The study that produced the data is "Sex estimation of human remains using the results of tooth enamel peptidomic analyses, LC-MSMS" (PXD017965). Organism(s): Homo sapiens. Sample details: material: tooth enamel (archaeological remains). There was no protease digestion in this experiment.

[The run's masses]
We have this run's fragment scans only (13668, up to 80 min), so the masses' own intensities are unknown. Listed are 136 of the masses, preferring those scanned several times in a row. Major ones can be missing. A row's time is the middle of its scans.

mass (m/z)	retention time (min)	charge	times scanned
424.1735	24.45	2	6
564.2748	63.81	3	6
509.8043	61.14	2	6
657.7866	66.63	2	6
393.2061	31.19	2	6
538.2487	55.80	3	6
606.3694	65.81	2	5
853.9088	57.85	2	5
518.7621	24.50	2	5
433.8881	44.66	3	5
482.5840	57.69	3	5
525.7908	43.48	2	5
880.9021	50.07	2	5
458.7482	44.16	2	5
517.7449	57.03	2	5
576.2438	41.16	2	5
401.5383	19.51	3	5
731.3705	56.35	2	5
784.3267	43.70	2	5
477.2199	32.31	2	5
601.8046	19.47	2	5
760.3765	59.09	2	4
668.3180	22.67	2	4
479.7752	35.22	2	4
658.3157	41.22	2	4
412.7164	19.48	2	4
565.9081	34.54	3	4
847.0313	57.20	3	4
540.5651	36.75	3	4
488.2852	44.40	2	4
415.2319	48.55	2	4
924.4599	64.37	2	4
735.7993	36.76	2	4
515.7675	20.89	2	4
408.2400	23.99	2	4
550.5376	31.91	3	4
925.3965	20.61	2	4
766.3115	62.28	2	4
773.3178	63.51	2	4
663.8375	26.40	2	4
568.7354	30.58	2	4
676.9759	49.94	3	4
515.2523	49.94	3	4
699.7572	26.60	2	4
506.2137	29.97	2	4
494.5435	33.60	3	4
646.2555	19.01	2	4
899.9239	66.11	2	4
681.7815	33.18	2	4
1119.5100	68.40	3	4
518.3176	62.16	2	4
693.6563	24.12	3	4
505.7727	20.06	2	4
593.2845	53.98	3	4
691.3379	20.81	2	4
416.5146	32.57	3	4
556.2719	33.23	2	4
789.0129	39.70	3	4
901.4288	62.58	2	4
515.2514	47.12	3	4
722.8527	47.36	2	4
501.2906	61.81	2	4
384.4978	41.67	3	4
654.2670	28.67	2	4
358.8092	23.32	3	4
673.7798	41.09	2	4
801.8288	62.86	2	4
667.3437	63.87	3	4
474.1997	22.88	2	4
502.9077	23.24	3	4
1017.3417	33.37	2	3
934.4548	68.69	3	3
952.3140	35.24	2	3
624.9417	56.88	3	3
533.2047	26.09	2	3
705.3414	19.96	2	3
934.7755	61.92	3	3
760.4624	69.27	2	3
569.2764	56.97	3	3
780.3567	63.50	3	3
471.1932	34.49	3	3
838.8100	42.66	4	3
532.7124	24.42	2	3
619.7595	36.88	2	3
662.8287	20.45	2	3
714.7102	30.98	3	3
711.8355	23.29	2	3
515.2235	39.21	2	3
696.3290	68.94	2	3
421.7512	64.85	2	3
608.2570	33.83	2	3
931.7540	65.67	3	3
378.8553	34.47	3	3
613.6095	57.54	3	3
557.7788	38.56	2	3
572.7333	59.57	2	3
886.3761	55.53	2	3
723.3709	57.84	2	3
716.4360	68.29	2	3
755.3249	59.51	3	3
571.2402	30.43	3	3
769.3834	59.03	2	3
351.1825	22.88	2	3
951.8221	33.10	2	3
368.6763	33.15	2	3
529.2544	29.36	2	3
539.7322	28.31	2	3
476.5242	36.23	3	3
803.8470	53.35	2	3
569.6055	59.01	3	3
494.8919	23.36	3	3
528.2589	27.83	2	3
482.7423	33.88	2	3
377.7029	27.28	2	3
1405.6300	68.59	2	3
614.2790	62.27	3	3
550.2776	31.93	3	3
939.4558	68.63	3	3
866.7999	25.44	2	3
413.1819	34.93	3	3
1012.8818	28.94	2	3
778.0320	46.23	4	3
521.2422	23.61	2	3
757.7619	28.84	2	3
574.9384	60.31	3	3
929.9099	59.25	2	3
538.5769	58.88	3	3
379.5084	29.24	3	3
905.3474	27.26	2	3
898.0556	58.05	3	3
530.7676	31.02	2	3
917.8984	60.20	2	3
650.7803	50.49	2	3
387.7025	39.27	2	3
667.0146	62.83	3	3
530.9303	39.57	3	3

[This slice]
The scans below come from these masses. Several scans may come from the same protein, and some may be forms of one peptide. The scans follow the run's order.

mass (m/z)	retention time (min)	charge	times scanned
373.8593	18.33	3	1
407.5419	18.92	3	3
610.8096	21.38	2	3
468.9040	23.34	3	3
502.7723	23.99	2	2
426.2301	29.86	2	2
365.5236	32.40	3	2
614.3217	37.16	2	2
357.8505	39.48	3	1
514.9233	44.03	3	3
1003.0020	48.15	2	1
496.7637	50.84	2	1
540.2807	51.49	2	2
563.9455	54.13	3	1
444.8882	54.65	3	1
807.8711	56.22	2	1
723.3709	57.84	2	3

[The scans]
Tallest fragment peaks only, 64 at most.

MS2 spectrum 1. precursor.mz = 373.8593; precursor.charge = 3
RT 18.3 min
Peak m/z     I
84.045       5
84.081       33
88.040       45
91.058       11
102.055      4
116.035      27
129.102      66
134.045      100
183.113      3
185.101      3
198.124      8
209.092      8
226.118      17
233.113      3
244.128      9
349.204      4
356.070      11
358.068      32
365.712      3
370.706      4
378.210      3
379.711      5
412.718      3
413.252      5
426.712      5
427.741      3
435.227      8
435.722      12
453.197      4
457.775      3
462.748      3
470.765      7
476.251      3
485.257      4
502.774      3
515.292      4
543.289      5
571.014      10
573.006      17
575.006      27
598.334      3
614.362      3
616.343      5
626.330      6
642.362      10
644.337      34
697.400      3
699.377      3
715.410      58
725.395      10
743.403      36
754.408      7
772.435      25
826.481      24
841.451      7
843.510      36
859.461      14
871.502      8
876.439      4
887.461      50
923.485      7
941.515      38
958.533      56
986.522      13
Identified fragments:
| m/z | ion |
|---|---|
| 134.045 | y(1) |
| 958.533 | a(8) |
| 887.461 | b(7) |
| 88.040 | a(1) |
| 84.081 | K-NH3 immonium |
| 116.035 | y(1)-H2O |
| 226.118 | b(2)-H2O |
| 859.461 | a(7) |
| 986.522 | b(8) |
| 435.722 | b(7)-NH3^2 |
| 244.128 | b(2) |
| 435.227 | b(7)-H2O^2 |
| 543.289 | int. KREE |
| 379.711 | b(6)^2 |
| 84.045 | E-H2O immonium |
| 515.292 | int. TKRE |
| 102.055 | E immonium |
| 485.257 | b(8)-NH3^2 |
| 876.439 | y(7) |
| 370.706 | b(6)-H2O^2 |
| 502.774 | y(8)^2 |
| 233.113 | y(2) |
Candidates:
1) DKTKREEVD | 98%

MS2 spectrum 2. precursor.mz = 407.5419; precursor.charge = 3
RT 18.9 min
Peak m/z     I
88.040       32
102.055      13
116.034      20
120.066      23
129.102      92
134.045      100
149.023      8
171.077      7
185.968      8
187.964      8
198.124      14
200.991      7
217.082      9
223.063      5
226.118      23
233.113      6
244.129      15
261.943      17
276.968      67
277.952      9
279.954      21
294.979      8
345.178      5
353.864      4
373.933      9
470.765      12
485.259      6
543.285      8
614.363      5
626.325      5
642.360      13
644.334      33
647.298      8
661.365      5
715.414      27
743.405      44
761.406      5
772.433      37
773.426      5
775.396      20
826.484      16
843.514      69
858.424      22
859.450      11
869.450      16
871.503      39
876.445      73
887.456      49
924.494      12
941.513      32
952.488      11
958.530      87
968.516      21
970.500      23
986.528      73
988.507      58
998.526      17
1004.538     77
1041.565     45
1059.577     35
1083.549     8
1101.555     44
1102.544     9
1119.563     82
Against scan 1, this peptide measures about 101.05 Da heavier. The peaks in common include scan 1's y(1), y(2) and y(7). Shifted by that mass: that scan's b(2) to 345.178 (b(3) here), b(7) to 988.507 (b(8) here).
Identified fragments:
| m/z | ion |
|---|---|
| 134.045 | y(1) |
| 1119.563 | y(9) |
| 1004.538 | y(8) |
| 986.528 | y(8)-H2O |
| 876.445 | y(7) |
| 988.507 | b(8) |
| 1101.555 | y(9)-H2O |
| 88.040 | D immonium |
| 970.500 | b(8)-H2O |
| 858.424 | y(7)-H2O |
| 116.034 | y(1)-H2O |
| 775.396 | y(6) |
| 102.055 | E immonium |
| 1102.544 | y(9)-NH3 |
| 217.082 | b(2) |
| 647.298 | y(5) |
| 543.285 | int. KREE |
| 233.113 | y(2) |
| 345.178 | b(3) |
Candidates:
1) TDKTKREEVD | 99%

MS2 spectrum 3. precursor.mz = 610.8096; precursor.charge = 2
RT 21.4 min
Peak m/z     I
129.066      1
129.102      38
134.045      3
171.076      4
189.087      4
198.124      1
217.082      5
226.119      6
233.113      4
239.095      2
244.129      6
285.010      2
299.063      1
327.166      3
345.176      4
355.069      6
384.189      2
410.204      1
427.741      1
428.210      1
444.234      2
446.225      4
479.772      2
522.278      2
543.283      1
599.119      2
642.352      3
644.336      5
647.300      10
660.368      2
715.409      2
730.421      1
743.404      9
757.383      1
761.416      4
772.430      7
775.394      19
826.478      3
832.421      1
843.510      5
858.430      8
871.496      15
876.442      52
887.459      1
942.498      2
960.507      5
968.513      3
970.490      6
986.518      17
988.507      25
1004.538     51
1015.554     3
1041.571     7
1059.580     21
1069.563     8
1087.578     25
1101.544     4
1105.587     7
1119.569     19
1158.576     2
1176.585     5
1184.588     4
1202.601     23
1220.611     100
The same neutral mass as scan 2, at another charge, but 2 min later. The peaks in common include scan 2's b(8), y(1), y(2), y(5), y(6), y(7), y(8) and y(9).
Identified fragments:
| m/z | ion |
|---|---|
| 1220.611 | p |
| 876.442 | y(7) |
| 1004.538 | y(8) |
| 1087.578 | b(9) |
| 988.507 | b(8) |
| 1059.580 | a(9) |
| 775.394 | y(6) |
| 1119.569 | y(9) |
| 986.518 | y(8)-H2O |
| 647.300 | y(5) |
| 858.430 | y(7)-H2O |
| 1069.563 | b(9)-H2O |
| 970.490 | b(8)-H2O |
| 244.129 | int. DK |
| 217.082 | b(2) |
| 960.507 | a(8) |
| 446.225 | b(4) |
| 233.113 | y(2) |
| 1101.544 | y(9)-H2O |
| 189.087 | a(2) |
| 345.176 | b(3) |
| 134.045 | y(1) |
| 327.166 | b(3)-H2O |
| 757.383 | y(6)-H2O |
| 730.421 | b(6) |
| 428.210 | b(4)-H2O |
Candidates:
1) TDKTKREEVD | 99%

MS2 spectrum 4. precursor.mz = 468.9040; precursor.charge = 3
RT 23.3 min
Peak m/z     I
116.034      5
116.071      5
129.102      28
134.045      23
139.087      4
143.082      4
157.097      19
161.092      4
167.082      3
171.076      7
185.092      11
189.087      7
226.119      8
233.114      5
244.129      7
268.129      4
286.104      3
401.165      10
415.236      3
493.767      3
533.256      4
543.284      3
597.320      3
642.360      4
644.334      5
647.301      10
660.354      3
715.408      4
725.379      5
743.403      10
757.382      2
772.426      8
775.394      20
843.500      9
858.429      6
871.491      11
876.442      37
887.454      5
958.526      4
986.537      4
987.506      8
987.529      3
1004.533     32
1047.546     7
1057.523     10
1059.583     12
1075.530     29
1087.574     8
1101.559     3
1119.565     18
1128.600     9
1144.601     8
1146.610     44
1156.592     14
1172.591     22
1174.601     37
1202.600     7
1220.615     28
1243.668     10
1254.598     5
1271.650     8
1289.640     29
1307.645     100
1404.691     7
Against scan 3, this peptide measures about 184.09 Da heavier. Shared peaks include that scan's y(1), y(2), y(5), y(6), y(7), y(8) and y(9). Moved by the same mass: scan 3's b(2) to 401.165 (b(4) here), b(8) to 1172.591 (b(10) here), b(9) to 1271.650 (b(11) here).
Identified fragments:
| m/z | ion |
|---|---|
| 1307.645 | y(11) |
| 876.442 | y(7) |
| 1004.533 | y(8) |
| 1289.640 | y(11)-H2O |
| 1220.615 | y(10) |
| 134.045 | y(1) |
| 1172.591 | b(10) |
| 775.394 | y(6) |
| 157.097 | a(2) |
| 1119.565 | y(9) |
| 185.092 | b(2) |
| 647.301 | y(5) |
| 401.165 | b(4) |
| 1243.668 | a(11) |
| 987.506 | y(8)-NH3 |
| 1271.650 | b(11) |
| 1144.601 | a(10) |
| 244.129 | int. DK |
| 171.076 | int. ST-H2O |
| 189.087 | int. ST |
| 1404.691 | p |
| 1202.600 | y(10)-H2O |
| 858.429 | y(7)-H2O |
| 116.034 | y(1)-H2O |
| 233.114 | y(2) |
| 161.092 | int. ST-CO |
| 268.129 | b(3)-H2O |
| 493.767 | y(8)-H2O^2 |
| 1101.559 | y(9)-H2O |
| 167.082 | b(2)-H2O |
| 757.382 | y(6)-H2O |
Candidates:
1) PSTDKTKREEVD | 99%

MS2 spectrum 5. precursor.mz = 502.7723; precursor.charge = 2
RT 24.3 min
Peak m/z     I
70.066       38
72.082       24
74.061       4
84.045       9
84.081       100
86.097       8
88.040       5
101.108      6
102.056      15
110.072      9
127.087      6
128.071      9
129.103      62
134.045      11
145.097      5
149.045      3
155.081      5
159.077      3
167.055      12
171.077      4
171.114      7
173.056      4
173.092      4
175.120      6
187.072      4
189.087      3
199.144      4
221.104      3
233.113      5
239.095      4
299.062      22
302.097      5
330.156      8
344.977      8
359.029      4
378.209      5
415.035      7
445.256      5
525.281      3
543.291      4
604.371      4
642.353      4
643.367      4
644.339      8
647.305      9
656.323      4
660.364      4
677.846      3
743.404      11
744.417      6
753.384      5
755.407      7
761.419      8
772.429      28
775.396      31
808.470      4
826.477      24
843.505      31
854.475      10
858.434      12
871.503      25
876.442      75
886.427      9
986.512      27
Relative to scan 1, the neutral mass is about 115.03 Da lighter. Shared peaks include scan 1's y(1), y(2) and y(7). Shifted by that mass: scan 1's b(7) to 772.429 (b(6) here), b(8) to 871.503 (b(7) here).
Identified fragments:
| m/z | ion |
|---|---|
| 84.081 | K-NH3 immonium |
| 876.442 | y(7) |
| 775.396 | y(6) |
| 843.505 | a(7) |
| 772.429 | b(6) |
| 871.503 | b(7) |
| 72.082 | V immonium |
| 102.056 | E immonium |
| 858.434 | y(7)-H2O |
| 134.045 | y(1) |
| 854.475 | b(7)-NH3 |
| 84.045 | E-H2O immonium |
| 647.305 | y(5) |
| 755.407 | b(6)-NH3 |
| 101.108 | a(1) |
| 378.209 | b(6)-NH3^2 |
| 88.040 | D immonium |
| 233.113 | y(2) |
| 74.061 | T immonium |
| 543.291 | int. KREE |
Candidates:
1) KTKREEVD | 99%

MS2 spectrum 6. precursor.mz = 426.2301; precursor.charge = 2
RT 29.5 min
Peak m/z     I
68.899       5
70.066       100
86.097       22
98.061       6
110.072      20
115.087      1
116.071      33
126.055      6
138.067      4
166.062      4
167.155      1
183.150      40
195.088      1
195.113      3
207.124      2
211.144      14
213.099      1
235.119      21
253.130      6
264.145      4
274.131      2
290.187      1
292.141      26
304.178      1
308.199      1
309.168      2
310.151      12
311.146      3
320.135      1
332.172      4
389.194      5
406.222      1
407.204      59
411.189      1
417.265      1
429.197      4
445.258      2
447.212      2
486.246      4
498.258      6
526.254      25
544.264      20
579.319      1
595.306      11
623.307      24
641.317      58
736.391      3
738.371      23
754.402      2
Identified fragments:
| m/z | ion |
|---|---|
| 70.066 | P immonium |
| 407.204 | y(4) |
| 641.317 | y(6) |
| 183.150 | a(2) |
| 116.071 | y(1) |
| 292.141 | y(3)-H2O |
| 526.254 | int. PHPGH |
| 623.307 | int. PPHPGH |
| 738.371 | y(7) |
| 86.097 | L/I immonium |
| 235.119 | y(2)-H2O |
| 544.264 | y(5) |
| 110.072 | H immonium |
| 211.144 | b(2) |
| 310.151 | y(3) |
| 253.130 | y(2) |
| 98.061 | y(1)-H2O |
| 389.194 | y(4)-H2O |
| 486.246 | int. PPHPG |
| 429.197 | int. HPGH |
| 332.172 | int. PPH |
| 195.113 | int. PP |
| 736.391 | b(7) |
| 445.258 | b(4) |
| 290.187 | b(3)-H2O |
| 195.088 | int. GH |
| 417.265 | a(4) |
| 308.199 | b(3) |
Candidates:
1) LPPHPGHP | 99%

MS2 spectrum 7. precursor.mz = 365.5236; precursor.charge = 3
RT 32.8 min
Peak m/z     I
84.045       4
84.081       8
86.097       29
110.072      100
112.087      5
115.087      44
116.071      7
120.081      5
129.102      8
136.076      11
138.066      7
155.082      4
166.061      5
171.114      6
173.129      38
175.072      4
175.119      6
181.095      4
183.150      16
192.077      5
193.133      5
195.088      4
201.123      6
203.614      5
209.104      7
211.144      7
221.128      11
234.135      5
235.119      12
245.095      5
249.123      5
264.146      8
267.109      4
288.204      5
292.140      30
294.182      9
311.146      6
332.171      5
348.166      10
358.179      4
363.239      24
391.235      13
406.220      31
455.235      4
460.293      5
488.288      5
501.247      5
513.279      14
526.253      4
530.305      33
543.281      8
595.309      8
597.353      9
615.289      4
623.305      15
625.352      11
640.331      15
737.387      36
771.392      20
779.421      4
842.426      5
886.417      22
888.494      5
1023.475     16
Identified fragments:
| m/z | ion |
|---|---|
| 110.072 | H immonium |
| 115.087 | y(1) |
| 737.387 | y(7) |
| 406.220 | y(4) |
| 292.140 | int. HPG |
| 86.097 | L/I immonium |
| 623.305 | int. PPHPGH |
| 640.331 | y(6) |
| 391.235 | b(4)-CH4SO |
| 294.182 | b(3)-CH4SO |
| 543.281 | y(5) |
| 245.095 | b(2) |
| 203.614 | y(4)^2 |
| 234.135 | y(2)-H2O |
| 488.288 | b(5)-CH4SO |
| 332.171 | int. PPH |
| 779.421 | b(8)-CH4SO |
| 358.179 | b(3) |
| 455.235 | b(4) |
| 526.253 | int. PHPGH |
Candidates:
1) M(ox)PLPPHPGHP-(amid) | 99%

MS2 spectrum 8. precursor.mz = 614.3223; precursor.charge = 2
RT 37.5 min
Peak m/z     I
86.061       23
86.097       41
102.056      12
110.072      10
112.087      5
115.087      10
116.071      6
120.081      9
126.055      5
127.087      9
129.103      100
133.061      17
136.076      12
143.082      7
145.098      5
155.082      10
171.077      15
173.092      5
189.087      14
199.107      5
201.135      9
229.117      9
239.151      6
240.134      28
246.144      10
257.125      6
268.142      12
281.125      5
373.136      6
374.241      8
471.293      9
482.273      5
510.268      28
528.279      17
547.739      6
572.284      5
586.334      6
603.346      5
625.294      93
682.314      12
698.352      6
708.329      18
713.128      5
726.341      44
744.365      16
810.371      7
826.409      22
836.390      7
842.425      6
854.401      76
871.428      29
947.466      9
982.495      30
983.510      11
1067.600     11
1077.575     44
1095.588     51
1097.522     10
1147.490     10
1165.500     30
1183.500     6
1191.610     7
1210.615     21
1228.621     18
Identified fragments:
| m/z | ion |
|---|---|
| 625.294 | b(5) |
| 854.401 | b(7) |
| 1095.588 | b(9) |
| 726.341 | b(6) |
| 1077.575 | b(9)-H2O |
| 86.097 | L/I immonium |
| 982.495 | b(8) |
| 510.268 | b(4) |
| 826.409 | a(7) |
| 708.329 | b(6)-H2O |
| 133.061 | y(1) |
| 102.056 | E immonium |
| 268.142 | b(2) |
| 246.144 | y(2) |
| 229.117 | y(2)-NH3 |
| 471.293 | int. TQKL |
| 374.241 | y(3) |
| 836.390 | b(7)-H2O |
| 698.352 | a(6) |
| 112.087 | R-NH3 immonium |
| 603.346 | y(5) |
| 482.273 | a(4) |
Candidates:
1) (pyro)-QRIEDTQKLN | 99%

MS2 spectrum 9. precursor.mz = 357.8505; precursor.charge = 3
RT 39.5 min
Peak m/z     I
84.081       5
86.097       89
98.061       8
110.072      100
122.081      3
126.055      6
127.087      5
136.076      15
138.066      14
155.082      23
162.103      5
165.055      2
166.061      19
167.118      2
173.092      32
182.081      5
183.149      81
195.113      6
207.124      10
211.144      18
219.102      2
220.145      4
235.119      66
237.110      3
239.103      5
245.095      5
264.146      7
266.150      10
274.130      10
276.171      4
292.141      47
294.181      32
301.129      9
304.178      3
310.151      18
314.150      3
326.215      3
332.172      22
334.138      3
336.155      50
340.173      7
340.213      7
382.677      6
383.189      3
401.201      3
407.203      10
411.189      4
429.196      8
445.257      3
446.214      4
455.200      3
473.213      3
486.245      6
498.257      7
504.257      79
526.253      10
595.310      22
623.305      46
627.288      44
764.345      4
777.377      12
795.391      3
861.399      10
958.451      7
Against scan 6, this peptide measures about 220.08 Da heavier. The peaks in common include scan 6's b(2) and b(4). Moved by the same mass: that scan's y(1) to 336.155 (y(3) here), y(2) to 473.213 (y(4) here), y(4) to 627.288 (y(6) here), y(5) to 764.345 (y(7) here), y(6) to 861.399 (y(8) here).
Identified fragments:
| m/z | ion |
|---|---|
| 110.072 | H immonium |
| 86.097 | L/I immonium |
| 183.149 | a(2) |
| 235.119 | int. PH |
| 336.155 | y(3) |
| 292.141 | int. HPG |
| 623.305 | int. PPHPGH |
| 627.288 | y(6) |
| 155.082 | int. PG |
| 332.172 | int. PPH |
| 211.144 | b(2) |
| 136.076 | Y immonium |
| 207.124 | int. PH-CO |
| 861.399 | y(8) |
| 526.253 | int. PHPGH |
| 429.196 | int. HPGH |
| 958.451 | y(9) |
| 195.113 | int. PP |
| 486.245 | int. PPHPG |
| 382.677 | y(7)^2 |
| 239.103 | y(2) |
| 127.087 | int. PG-CO |
| 182.081 | y(1) |
| 446.214 | int. PGHPG |
| 764.345 | y(7) |
| 455.200 | y(4)-H2O |
| 473.213 | y(4) |
| 314.150 | y(6)^2 |
| 445.257 | b(4) |
| 237.110 | y(4)^2 |
| 167.118 | int. PP-CO |
Candidates:
1) LPPHPGHPGY | 99%

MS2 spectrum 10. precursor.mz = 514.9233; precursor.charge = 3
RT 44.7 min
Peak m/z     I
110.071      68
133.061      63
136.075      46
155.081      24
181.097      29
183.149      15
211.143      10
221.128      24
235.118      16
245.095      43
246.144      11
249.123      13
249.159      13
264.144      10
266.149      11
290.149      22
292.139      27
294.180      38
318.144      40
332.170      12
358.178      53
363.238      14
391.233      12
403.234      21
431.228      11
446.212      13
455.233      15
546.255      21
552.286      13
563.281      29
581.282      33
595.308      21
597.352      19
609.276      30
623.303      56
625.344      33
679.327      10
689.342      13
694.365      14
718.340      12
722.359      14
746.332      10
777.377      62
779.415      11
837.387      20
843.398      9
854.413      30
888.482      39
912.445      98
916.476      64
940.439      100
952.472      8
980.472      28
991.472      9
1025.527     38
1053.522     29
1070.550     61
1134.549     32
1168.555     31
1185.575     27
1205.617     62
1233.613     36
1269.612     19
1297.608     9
Compared with scan 7, this peptide measures about 448.20 Da heavier. The peaks in common include scan 7's b(2), b(3) and b(4). Moved by the same mass: that scan's y(1) to 563.281 (y(5) here), y(4) to 854.413 (y(8) here), y(5) to 991.472 (y(9) here), y(7) to 1185.575 (y(11) here).
Identified fragments:
| m/z | ion |
|---|---|
| 110.071 | H immonium |
| 916.476 | b(9)-CH4SO |
| 133.061 | y(1) |
| 1070.550 | b(11)-CH4SO |
| 623.303 | int. PPHPGH |
| 358.178 | b(3) |
| 136.075 | Y immonium |
| 245.095 | b(2) |
| 318.144 | int. PGY |
| 294.180 | b(3)-CH4SO |
| 1233.613 | b(12)-CH4SO |
| 625.344 | b(6)-CH4SO |
| 1134.549 | b(11) |
| 1168.555 | y(11)-NH3 |
| 854.413 | y(8) |
| 609.276 | int. PGHPGY |
| 181.097 | b(2)-CH4SO |
| 563.281 | y(5) |
| 980.472 | b(9) |
| 292.139 | int. HPG |
| 1185.575 | y(11) |
| 546.255 | y(5)-NH3 |
| 837.387 | y(8)-NH3 |
| 1269.612 | a(12) |
| 455.233 | b(4) |
| 552.286 | b(5) |
| 446.212 | int. PGHPG |
| 689.342 | b(6) |
| 391.233 | b(4)-CH4SO |
| 332.170 | int. PPH |
| 246.144 | y(2) |
| 779.415 | b(8)-CH4SO |
| 431.228 | int. PGYI |
| 1297.608 | b(12) |
| 991.472 | y(9) |
Candidates:
1) M(ox)PLPPHPGHPGYIN | 99%

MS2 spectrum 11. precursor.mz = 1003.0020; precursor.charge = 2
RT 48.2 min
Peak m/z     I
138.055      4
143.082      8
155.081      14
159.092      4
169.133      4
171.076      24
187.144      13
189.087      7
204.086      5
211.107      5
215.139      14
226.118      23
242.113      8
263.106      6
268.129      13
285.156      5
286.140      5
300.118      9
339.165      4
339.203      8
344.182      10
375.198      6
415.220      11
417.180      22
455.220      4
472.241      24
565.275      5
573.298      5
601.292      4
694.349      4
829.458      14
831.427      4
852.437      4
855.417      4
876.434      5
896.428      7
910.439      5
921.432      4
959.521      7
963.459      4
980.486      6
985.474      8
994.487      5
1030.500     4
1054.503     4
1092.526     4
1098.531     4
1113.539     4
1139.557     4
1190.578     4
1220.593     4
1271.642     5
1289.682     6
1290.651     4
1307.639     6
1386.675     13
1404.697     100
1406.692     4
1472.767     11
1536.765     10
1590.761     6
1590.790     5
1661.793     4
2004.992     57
Against scan 4, this peptide measures about 600.30 Da heavier. Shared peaks include scan 4's y(7), y(10) and y(11).
Identified fragments:
| m/z | ion |
|---|---|
| 1404.697 | y(12) |
| 2004.992 | p |
| 215.139 | b(2) |
| 1386.675 | y(12)-H2O |
| 268.129 | int. PST-H2O |
| 187.144 | a(2) |
| 415.220 | b(4) |
| 344.182 | b(3) |
| 1307.639 | y(11) |
| 876.434 | y(7) |
| 573.298 | a(5) |
| 286.140 | int. PST |
| 994.487 | p-NH3^2 |
| 565.275 | b(10)^2 |
| 1590.790 | y(13) |
| 1661.793 | y(14) |
| 694.349 | y(12)-NH3^2 |
| 1220.593 | y(10) |
| 159.092 | W immonium |
| 601.292 | b(5) |
Candidates:
1) TLEAWPSTDKTKREEVD | 90%

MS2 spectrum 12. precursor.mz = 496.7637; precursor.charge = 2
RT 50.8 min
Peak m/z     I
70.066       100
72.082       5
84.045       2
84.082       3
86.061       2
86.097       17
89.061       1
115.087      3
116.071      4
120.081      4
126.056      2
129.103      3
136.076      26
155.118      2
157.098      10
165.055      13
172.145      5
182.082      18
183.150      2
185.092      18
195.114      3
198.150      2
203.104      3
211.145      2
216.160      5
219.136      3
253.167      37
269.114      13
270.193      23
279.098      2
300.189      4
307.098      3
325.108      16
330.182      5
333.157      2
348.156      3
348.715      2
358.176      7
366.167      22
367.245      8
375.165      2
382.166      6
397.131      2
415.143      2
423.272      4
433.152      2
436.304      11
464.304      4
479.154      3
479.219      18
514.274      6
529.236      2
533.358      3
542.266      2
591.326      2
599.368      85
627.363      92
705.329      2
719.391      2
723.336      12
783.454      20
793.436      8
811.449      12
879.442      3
Identified fragments:
| m/z | ion |
|---|---|
| 70.066 | P immonium |
| 627.363 | b(5) |
| 599.368 | a(5) |
| 253.167 | b(2)-NH3 |
| 136.076 | Y immonium |
| 270.193 | b(2) |
| 366.167 | y(3) |
| 783.454 | a(7) |
| 182.082 | y(1) |
| 185.092 | int. PS |
| 86.097 | L/I immonium |
| 269.114 | y(2) |
| 811.449 | b(7) |
| 723.336 | y(6) |
| 436.304 | a(4) |
| 157.098 | int. PS-CO |
| 367.245 | b(3) |
| 793.436 | b(7)-H2O |
| 358.176 | int. PPY |
| 464.304 | b(4) |
| 195.114 | int. PP |
| 348.156 | y(3)-H2O |
| 879.442 | y(7) |
| 542.266 | int. PPYPS |
| 529.236 | y(4) |
| 705.329 | y(6)-H2O |
Candidates:
1) IRPPYPSY | 99%

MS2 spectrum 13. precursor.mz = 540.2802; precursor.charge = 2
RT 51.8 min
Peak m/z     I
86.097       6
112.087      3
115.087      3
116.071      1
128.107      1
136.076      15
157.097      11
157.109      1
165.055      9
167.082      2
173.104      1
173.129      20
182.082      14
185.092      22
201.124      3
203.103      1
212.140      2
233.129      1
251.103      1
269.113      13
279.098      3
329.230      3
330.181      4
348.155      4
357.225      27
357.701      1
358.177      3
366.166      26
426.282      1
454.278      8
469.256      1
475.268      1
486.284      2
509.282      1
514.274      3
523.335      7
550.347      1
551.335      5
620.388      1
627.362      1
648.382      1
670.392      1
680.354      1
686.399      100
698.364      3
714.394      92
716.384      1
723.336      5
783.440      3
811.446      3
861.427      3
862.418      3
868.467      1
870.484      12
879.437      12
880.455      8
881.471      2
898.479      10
Compared with scan 12, the neutral mass is about 87.03 Da heavier. The peaks in common include that scan's y(1), y(2), y(3), y(6) and y(7). Moved by the same mass: that scan's b(2) to 357.225 (b(3) here), b(3) to 454.278 (b(4) here), b(4) to 551.335 (b(5) here), b(5) to 714.394 (b(6) here), b(7) to 898.479 (b(8) here).
Identified fragments:
| m/z | ion |
|---|---|
| 686.399 | a(6) |
| 714.394 | b(6) |
| 357.225 | b(3) |
| 366.166 | y(3) |
| 185.092 | int. PS |
| 173.129 | a(2) |
| 136.076 | Y immonium |
| 182.082 | y(1) |
| 269.113 | y(2) |
| 870.484 | a(8) |
| 879.437 | y(7) |
| 157.097 | int. PS-CO |
| 898.479 | b(8) |
| 454.278 | b(4) |
| 523.335 | a(5) |
| 86.097 | L/I immonium |
| 723.336 | y(6) |
| 551.335 | b(5) |
| 348.155 | y(3)-H2O |
| 811.446 | b(7) |
| 358.177 | int. PPY |
| 514.274 | int. RPPY |
| 861.427 | y(7)-H2O |
| 201.124 | b(2) |
| 112.087 | R-NH3 immonium |
| 862.418 | y(7)-NH3 |
| 329.230 | a(3) |
| 167.082 | int. PS-H2O |
| 251.103 | y(2)-H2O |
| 426.282 | a(4) |
| 357.701 | b(6)^2 |
Candidates:
1) SIRPPYPSY | 99%

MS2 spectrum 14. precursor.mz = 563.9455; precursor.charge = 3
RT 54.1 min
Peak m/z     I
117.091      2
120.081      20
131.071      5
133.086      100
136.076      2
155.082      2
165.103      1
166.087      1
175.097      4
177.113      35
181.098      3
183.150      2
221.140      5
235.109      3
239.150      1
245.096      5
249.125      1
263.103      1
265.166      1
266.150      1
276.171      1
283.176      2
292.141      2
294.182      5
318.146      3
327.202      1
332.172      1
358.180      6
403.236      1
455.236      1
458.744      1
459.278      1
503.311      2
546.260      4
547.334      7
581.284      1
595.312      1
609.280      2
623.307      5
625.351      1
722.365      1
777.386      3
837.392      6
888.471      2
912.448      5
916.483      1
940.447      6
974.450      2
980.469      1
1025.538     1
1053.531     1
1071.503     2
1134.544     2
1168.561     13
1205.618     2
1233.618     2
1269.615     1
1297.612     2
Relative to scan 10, this peptide measures about 147.07 Da heavier. Recurring here: scan 10's b(2), b(3), b(4), b(9), b(11) and b(12).
Identified fragments:
| m/z | ion |
|---|---|
| 120.081 | F immonium |
| 358.180 | b(3) |
| 245.096 | b(2) |
| 294.182 | b(3)-CH4SO |
| 181.098 | b(2)-CH4SO |
| 136.076 | Y immonium |
| 1233.618 | b(12)-CH4SO |
| 1134.544 | b(11) |
| 1297.612 | b(12) |
| 625.351 | b(6)-CH4SO |
| 980.469 | b(9) |
| 263.103 | y(2)-NH3 |
| 166.087 | y(1) |
| 1269.615 | a(12) |
| 455.236 | b(4) |
| 916.483 | b(9)-CH4SO |
Candidates:
1) M(ox)PLPPHPGHPGYINF | 90%

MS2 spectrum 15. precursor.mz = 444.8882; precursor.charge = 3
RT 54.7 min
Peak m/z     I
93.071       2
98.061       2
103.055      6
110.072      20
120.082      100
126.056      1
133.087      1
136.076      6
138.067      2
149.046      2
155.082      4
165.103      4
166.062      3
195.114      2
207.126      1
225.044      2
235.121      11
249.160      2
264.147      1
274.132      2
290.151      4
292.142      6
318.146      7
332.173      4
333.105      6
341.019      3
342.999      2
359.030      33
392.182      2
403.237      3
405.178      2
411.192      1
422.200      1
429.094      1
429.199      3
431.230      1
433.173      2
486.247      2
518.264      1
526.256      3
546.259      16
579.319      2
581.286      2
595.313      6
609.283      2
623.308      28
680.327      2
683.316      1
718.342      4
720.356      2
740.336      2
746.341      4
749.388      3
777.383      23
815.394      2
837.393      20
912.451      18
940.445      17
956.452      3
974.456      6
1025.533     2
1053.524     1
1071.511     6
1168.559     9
Against scan 14, the neutral mass is about 357.17 Da lighter. Moved by the same mass: that scan's b(9) to 623.308 (b(6) here), b(11) to 777.383 (b(8) here), b(12) to 940.445 (b(9) here).
Identified fragments:
| m/z | ion |
|---|---|
| 120.082 | F immonium |
| 623.308 | b(6) |
| 777.383 | b(8) |
| 110.072 | H immonium |
| 912.451 | a(9) |
| 940.445 | b(9) |
| 235.121 | int. PH |
| 318.146 | int. PGY |
| 136.076 | Y immonium |
| 595.313 | a(6) |
| 292.142 | int. HPG |
| 155.082 | int. PG |
| 332.173 | b(3) |
| 429.199 | int. HPGH |
| 526.256 | int. PHPGH |
| 749.388 | a(8) |
| 609.283 | int. PGHPGY |
| 195.114 | b(2) |
| 1025.533 | a(10) |
| 720.356 | b(7) |
| 486.247 | b(5) |
| 207.126 | int. PH-CO |
| 518.264 | b(10)-H2O^2 |
| 1053.524 | b(10) |
| 431.230 | int. PGYI |
Candidates:
1) PPHPGHPGYINF | 98%

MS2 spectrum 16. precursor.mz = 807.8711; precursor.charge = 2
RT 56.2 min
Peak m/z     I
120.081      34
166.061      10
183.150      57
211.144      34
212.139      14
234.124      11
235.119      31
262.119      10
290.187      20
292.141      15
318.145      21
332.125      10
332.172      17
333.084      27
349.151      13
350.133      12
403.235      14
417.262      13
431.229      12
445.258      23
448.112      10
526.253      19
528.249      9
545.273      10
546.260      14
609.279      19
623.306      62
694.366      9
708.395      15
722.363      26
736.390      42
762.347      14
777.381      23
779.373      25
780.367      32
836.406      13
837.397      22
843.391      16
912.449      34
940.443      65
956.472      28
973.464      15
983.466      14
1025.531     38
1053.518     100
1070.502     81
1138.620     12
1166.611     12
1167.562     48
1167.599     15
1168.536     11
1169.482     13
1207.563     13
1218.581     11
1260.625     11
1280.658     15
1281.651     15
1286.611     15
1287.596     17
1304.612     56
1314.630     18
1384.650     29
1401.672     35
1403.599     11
Identified fragments:
| m/z | ion |
|---|---|
| 623.306 | b(6) |
| 1304.612 | b(12) |
| 120.081 | F immonium |
| 235.119 | b(2) |
| 956.472 | b(9) |
| 318.145 | int. PGY |
| 526.253 | b(5) |
| 609.279 | int. PGHPGY |
| 332.172 | b(3) |
| 1287.596 | b(12)-NH3 |
| 843.391 | b(8) |
| 1286.611 | b(12)-H2O |
| 292.141 | int. HPG |
| 349.151 | int. NFS |
| 431.229 | int. PGYI |
| 545.273 | int. PGYIN |
Candidates:
1) PHPGHPGYINFSYE | 80%
2) something else | 20%

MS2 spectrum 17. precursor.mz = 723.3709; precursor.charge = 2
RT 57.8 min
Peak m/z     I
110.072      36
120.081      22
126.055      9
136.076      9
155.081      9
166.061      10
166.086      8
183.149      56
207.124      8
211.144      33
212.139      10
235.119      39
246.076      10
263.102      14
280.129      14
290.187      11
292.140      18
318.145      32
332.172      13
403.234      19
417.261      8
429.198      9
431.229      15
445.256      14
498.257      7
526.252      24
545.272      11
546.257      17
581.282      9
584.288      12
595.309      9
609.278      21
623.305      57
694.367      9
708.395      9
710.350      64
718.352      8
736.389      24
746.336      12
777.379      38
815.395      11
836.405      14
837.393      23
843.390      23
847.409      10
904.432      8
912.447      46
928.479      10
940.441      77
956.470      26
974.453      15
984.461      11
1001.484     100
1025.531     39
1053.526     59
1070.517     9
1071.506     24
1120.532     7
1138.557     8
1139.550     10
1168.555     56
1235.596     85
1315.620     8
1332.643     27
Compared with scan 15, this peptide measures about 113.08 Da heavier. Moved by the same mass: that scan's b(3) to 445.256 (b(4) here), b(6) to 736.389 (b(7) here), b(9) to 1053.526 (b(10) here).
Identified fragments:
| m/z | ion |
|---|---|
| 1001.484 | y(9) |
| 1235.596 | y(11) |
| 710.350 | y(6) |
| 1053.526 | b(10) |
| 623.305 | int. PPHPGH |
| 183.149 | a(2) |
| 235.119 | int. PH |
| 1025.531 | a(10) |
| 110.072 | H immonium |
| 211.144 | b(2) |
| 318.145 | int. PGY |
| 1332.643 | y(12) |
| 736.389 | b(7) |
| 526.252 | int. PHPGH |
| 120.081 | F immonium |
| 609.278 | int. PGHPGY |
| 292.140 | int. HPG |
| 431.229 | int. PGYI |
| 280.129 | y(2) |
| 263.102 | y(2)-NH3 |
| 445.256 | b(4) |
| 332.172 | int. PPH |
| 545.272 | int. PGYIN |
| 290.187 | b(3)-H2O |
| 984.461 | y(9)-NH3 |
| 847.409 | y(7) |
| 429.198 | int. HPGH |
| 708.395 | a(7) |
| 155.081 | int. PG |
| 136.076 | Y immonium |
| 417.261 | a(4) |
| 207.124 | int. PH-CO |
| 904.432 | y(8) |
| 166.086 | y(1) |
| 1315.620 | y(12)-NH3 |
Candidates:
1) LPPHPGHPGYINF | 99%

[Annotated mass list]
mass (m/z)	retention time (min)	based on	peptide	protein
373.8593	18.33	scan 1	DKTKREEVD	AMELX
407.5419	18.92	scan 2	TDKTKREEVD	AMELX
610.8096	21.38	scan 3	TDKTKREEVD	AMELX
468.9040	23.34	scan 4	PSTDKTKREEVD	AMELX
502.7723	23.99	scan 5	KTKREEVD	AMELX
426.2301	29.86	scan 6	LPPHPGHP	AMELX (or a close relative)
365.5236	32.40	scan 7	M(ox)PLPPHPGHP-(amid)	AMELX (or a close relative)
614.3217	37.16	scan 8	(pyro)-QRIEDTQKLN	DSPP
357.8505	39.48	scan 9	LPPHPGHPGY	AMELX (or a close relative)
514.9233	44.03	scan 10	M(ox)PLPPHPGHPGYIN	AMELX (or a close relative)
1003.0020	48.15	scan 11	TLEAWPSTDKTKREEVD	AMELX
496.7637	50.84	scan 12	IRPPYPSY	AMELX
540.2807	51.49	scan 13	SIRPPYPSY	AMELX
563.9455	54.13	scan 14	M(ox)PLPPHPGHPGYINF	AMELX (or a close relative)
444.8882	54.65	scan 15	PPHPGHPGYINF	AMELX (or a close relative)
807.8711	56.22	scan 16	PHPGHPGYINFSYE (uncertain)	AMELX (or a close relative), if the peptide is right
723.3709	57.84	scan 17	LPPHPGHPGYINF	AMELX (or a close relative)

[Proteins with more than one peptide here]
- Scans 1, 2, 3, 4, 5, 6, 7, 9, 10, 11, 12, 13, 14, 15 and 17: 14 peptides of Amelogenin, X isoform (AMELX, Q99217). These scans cover residues 17-31, 44-52 and 175-191 of its 191 residues. 7 of the peptides could also come from a close relative. Scan 16 may belong here too.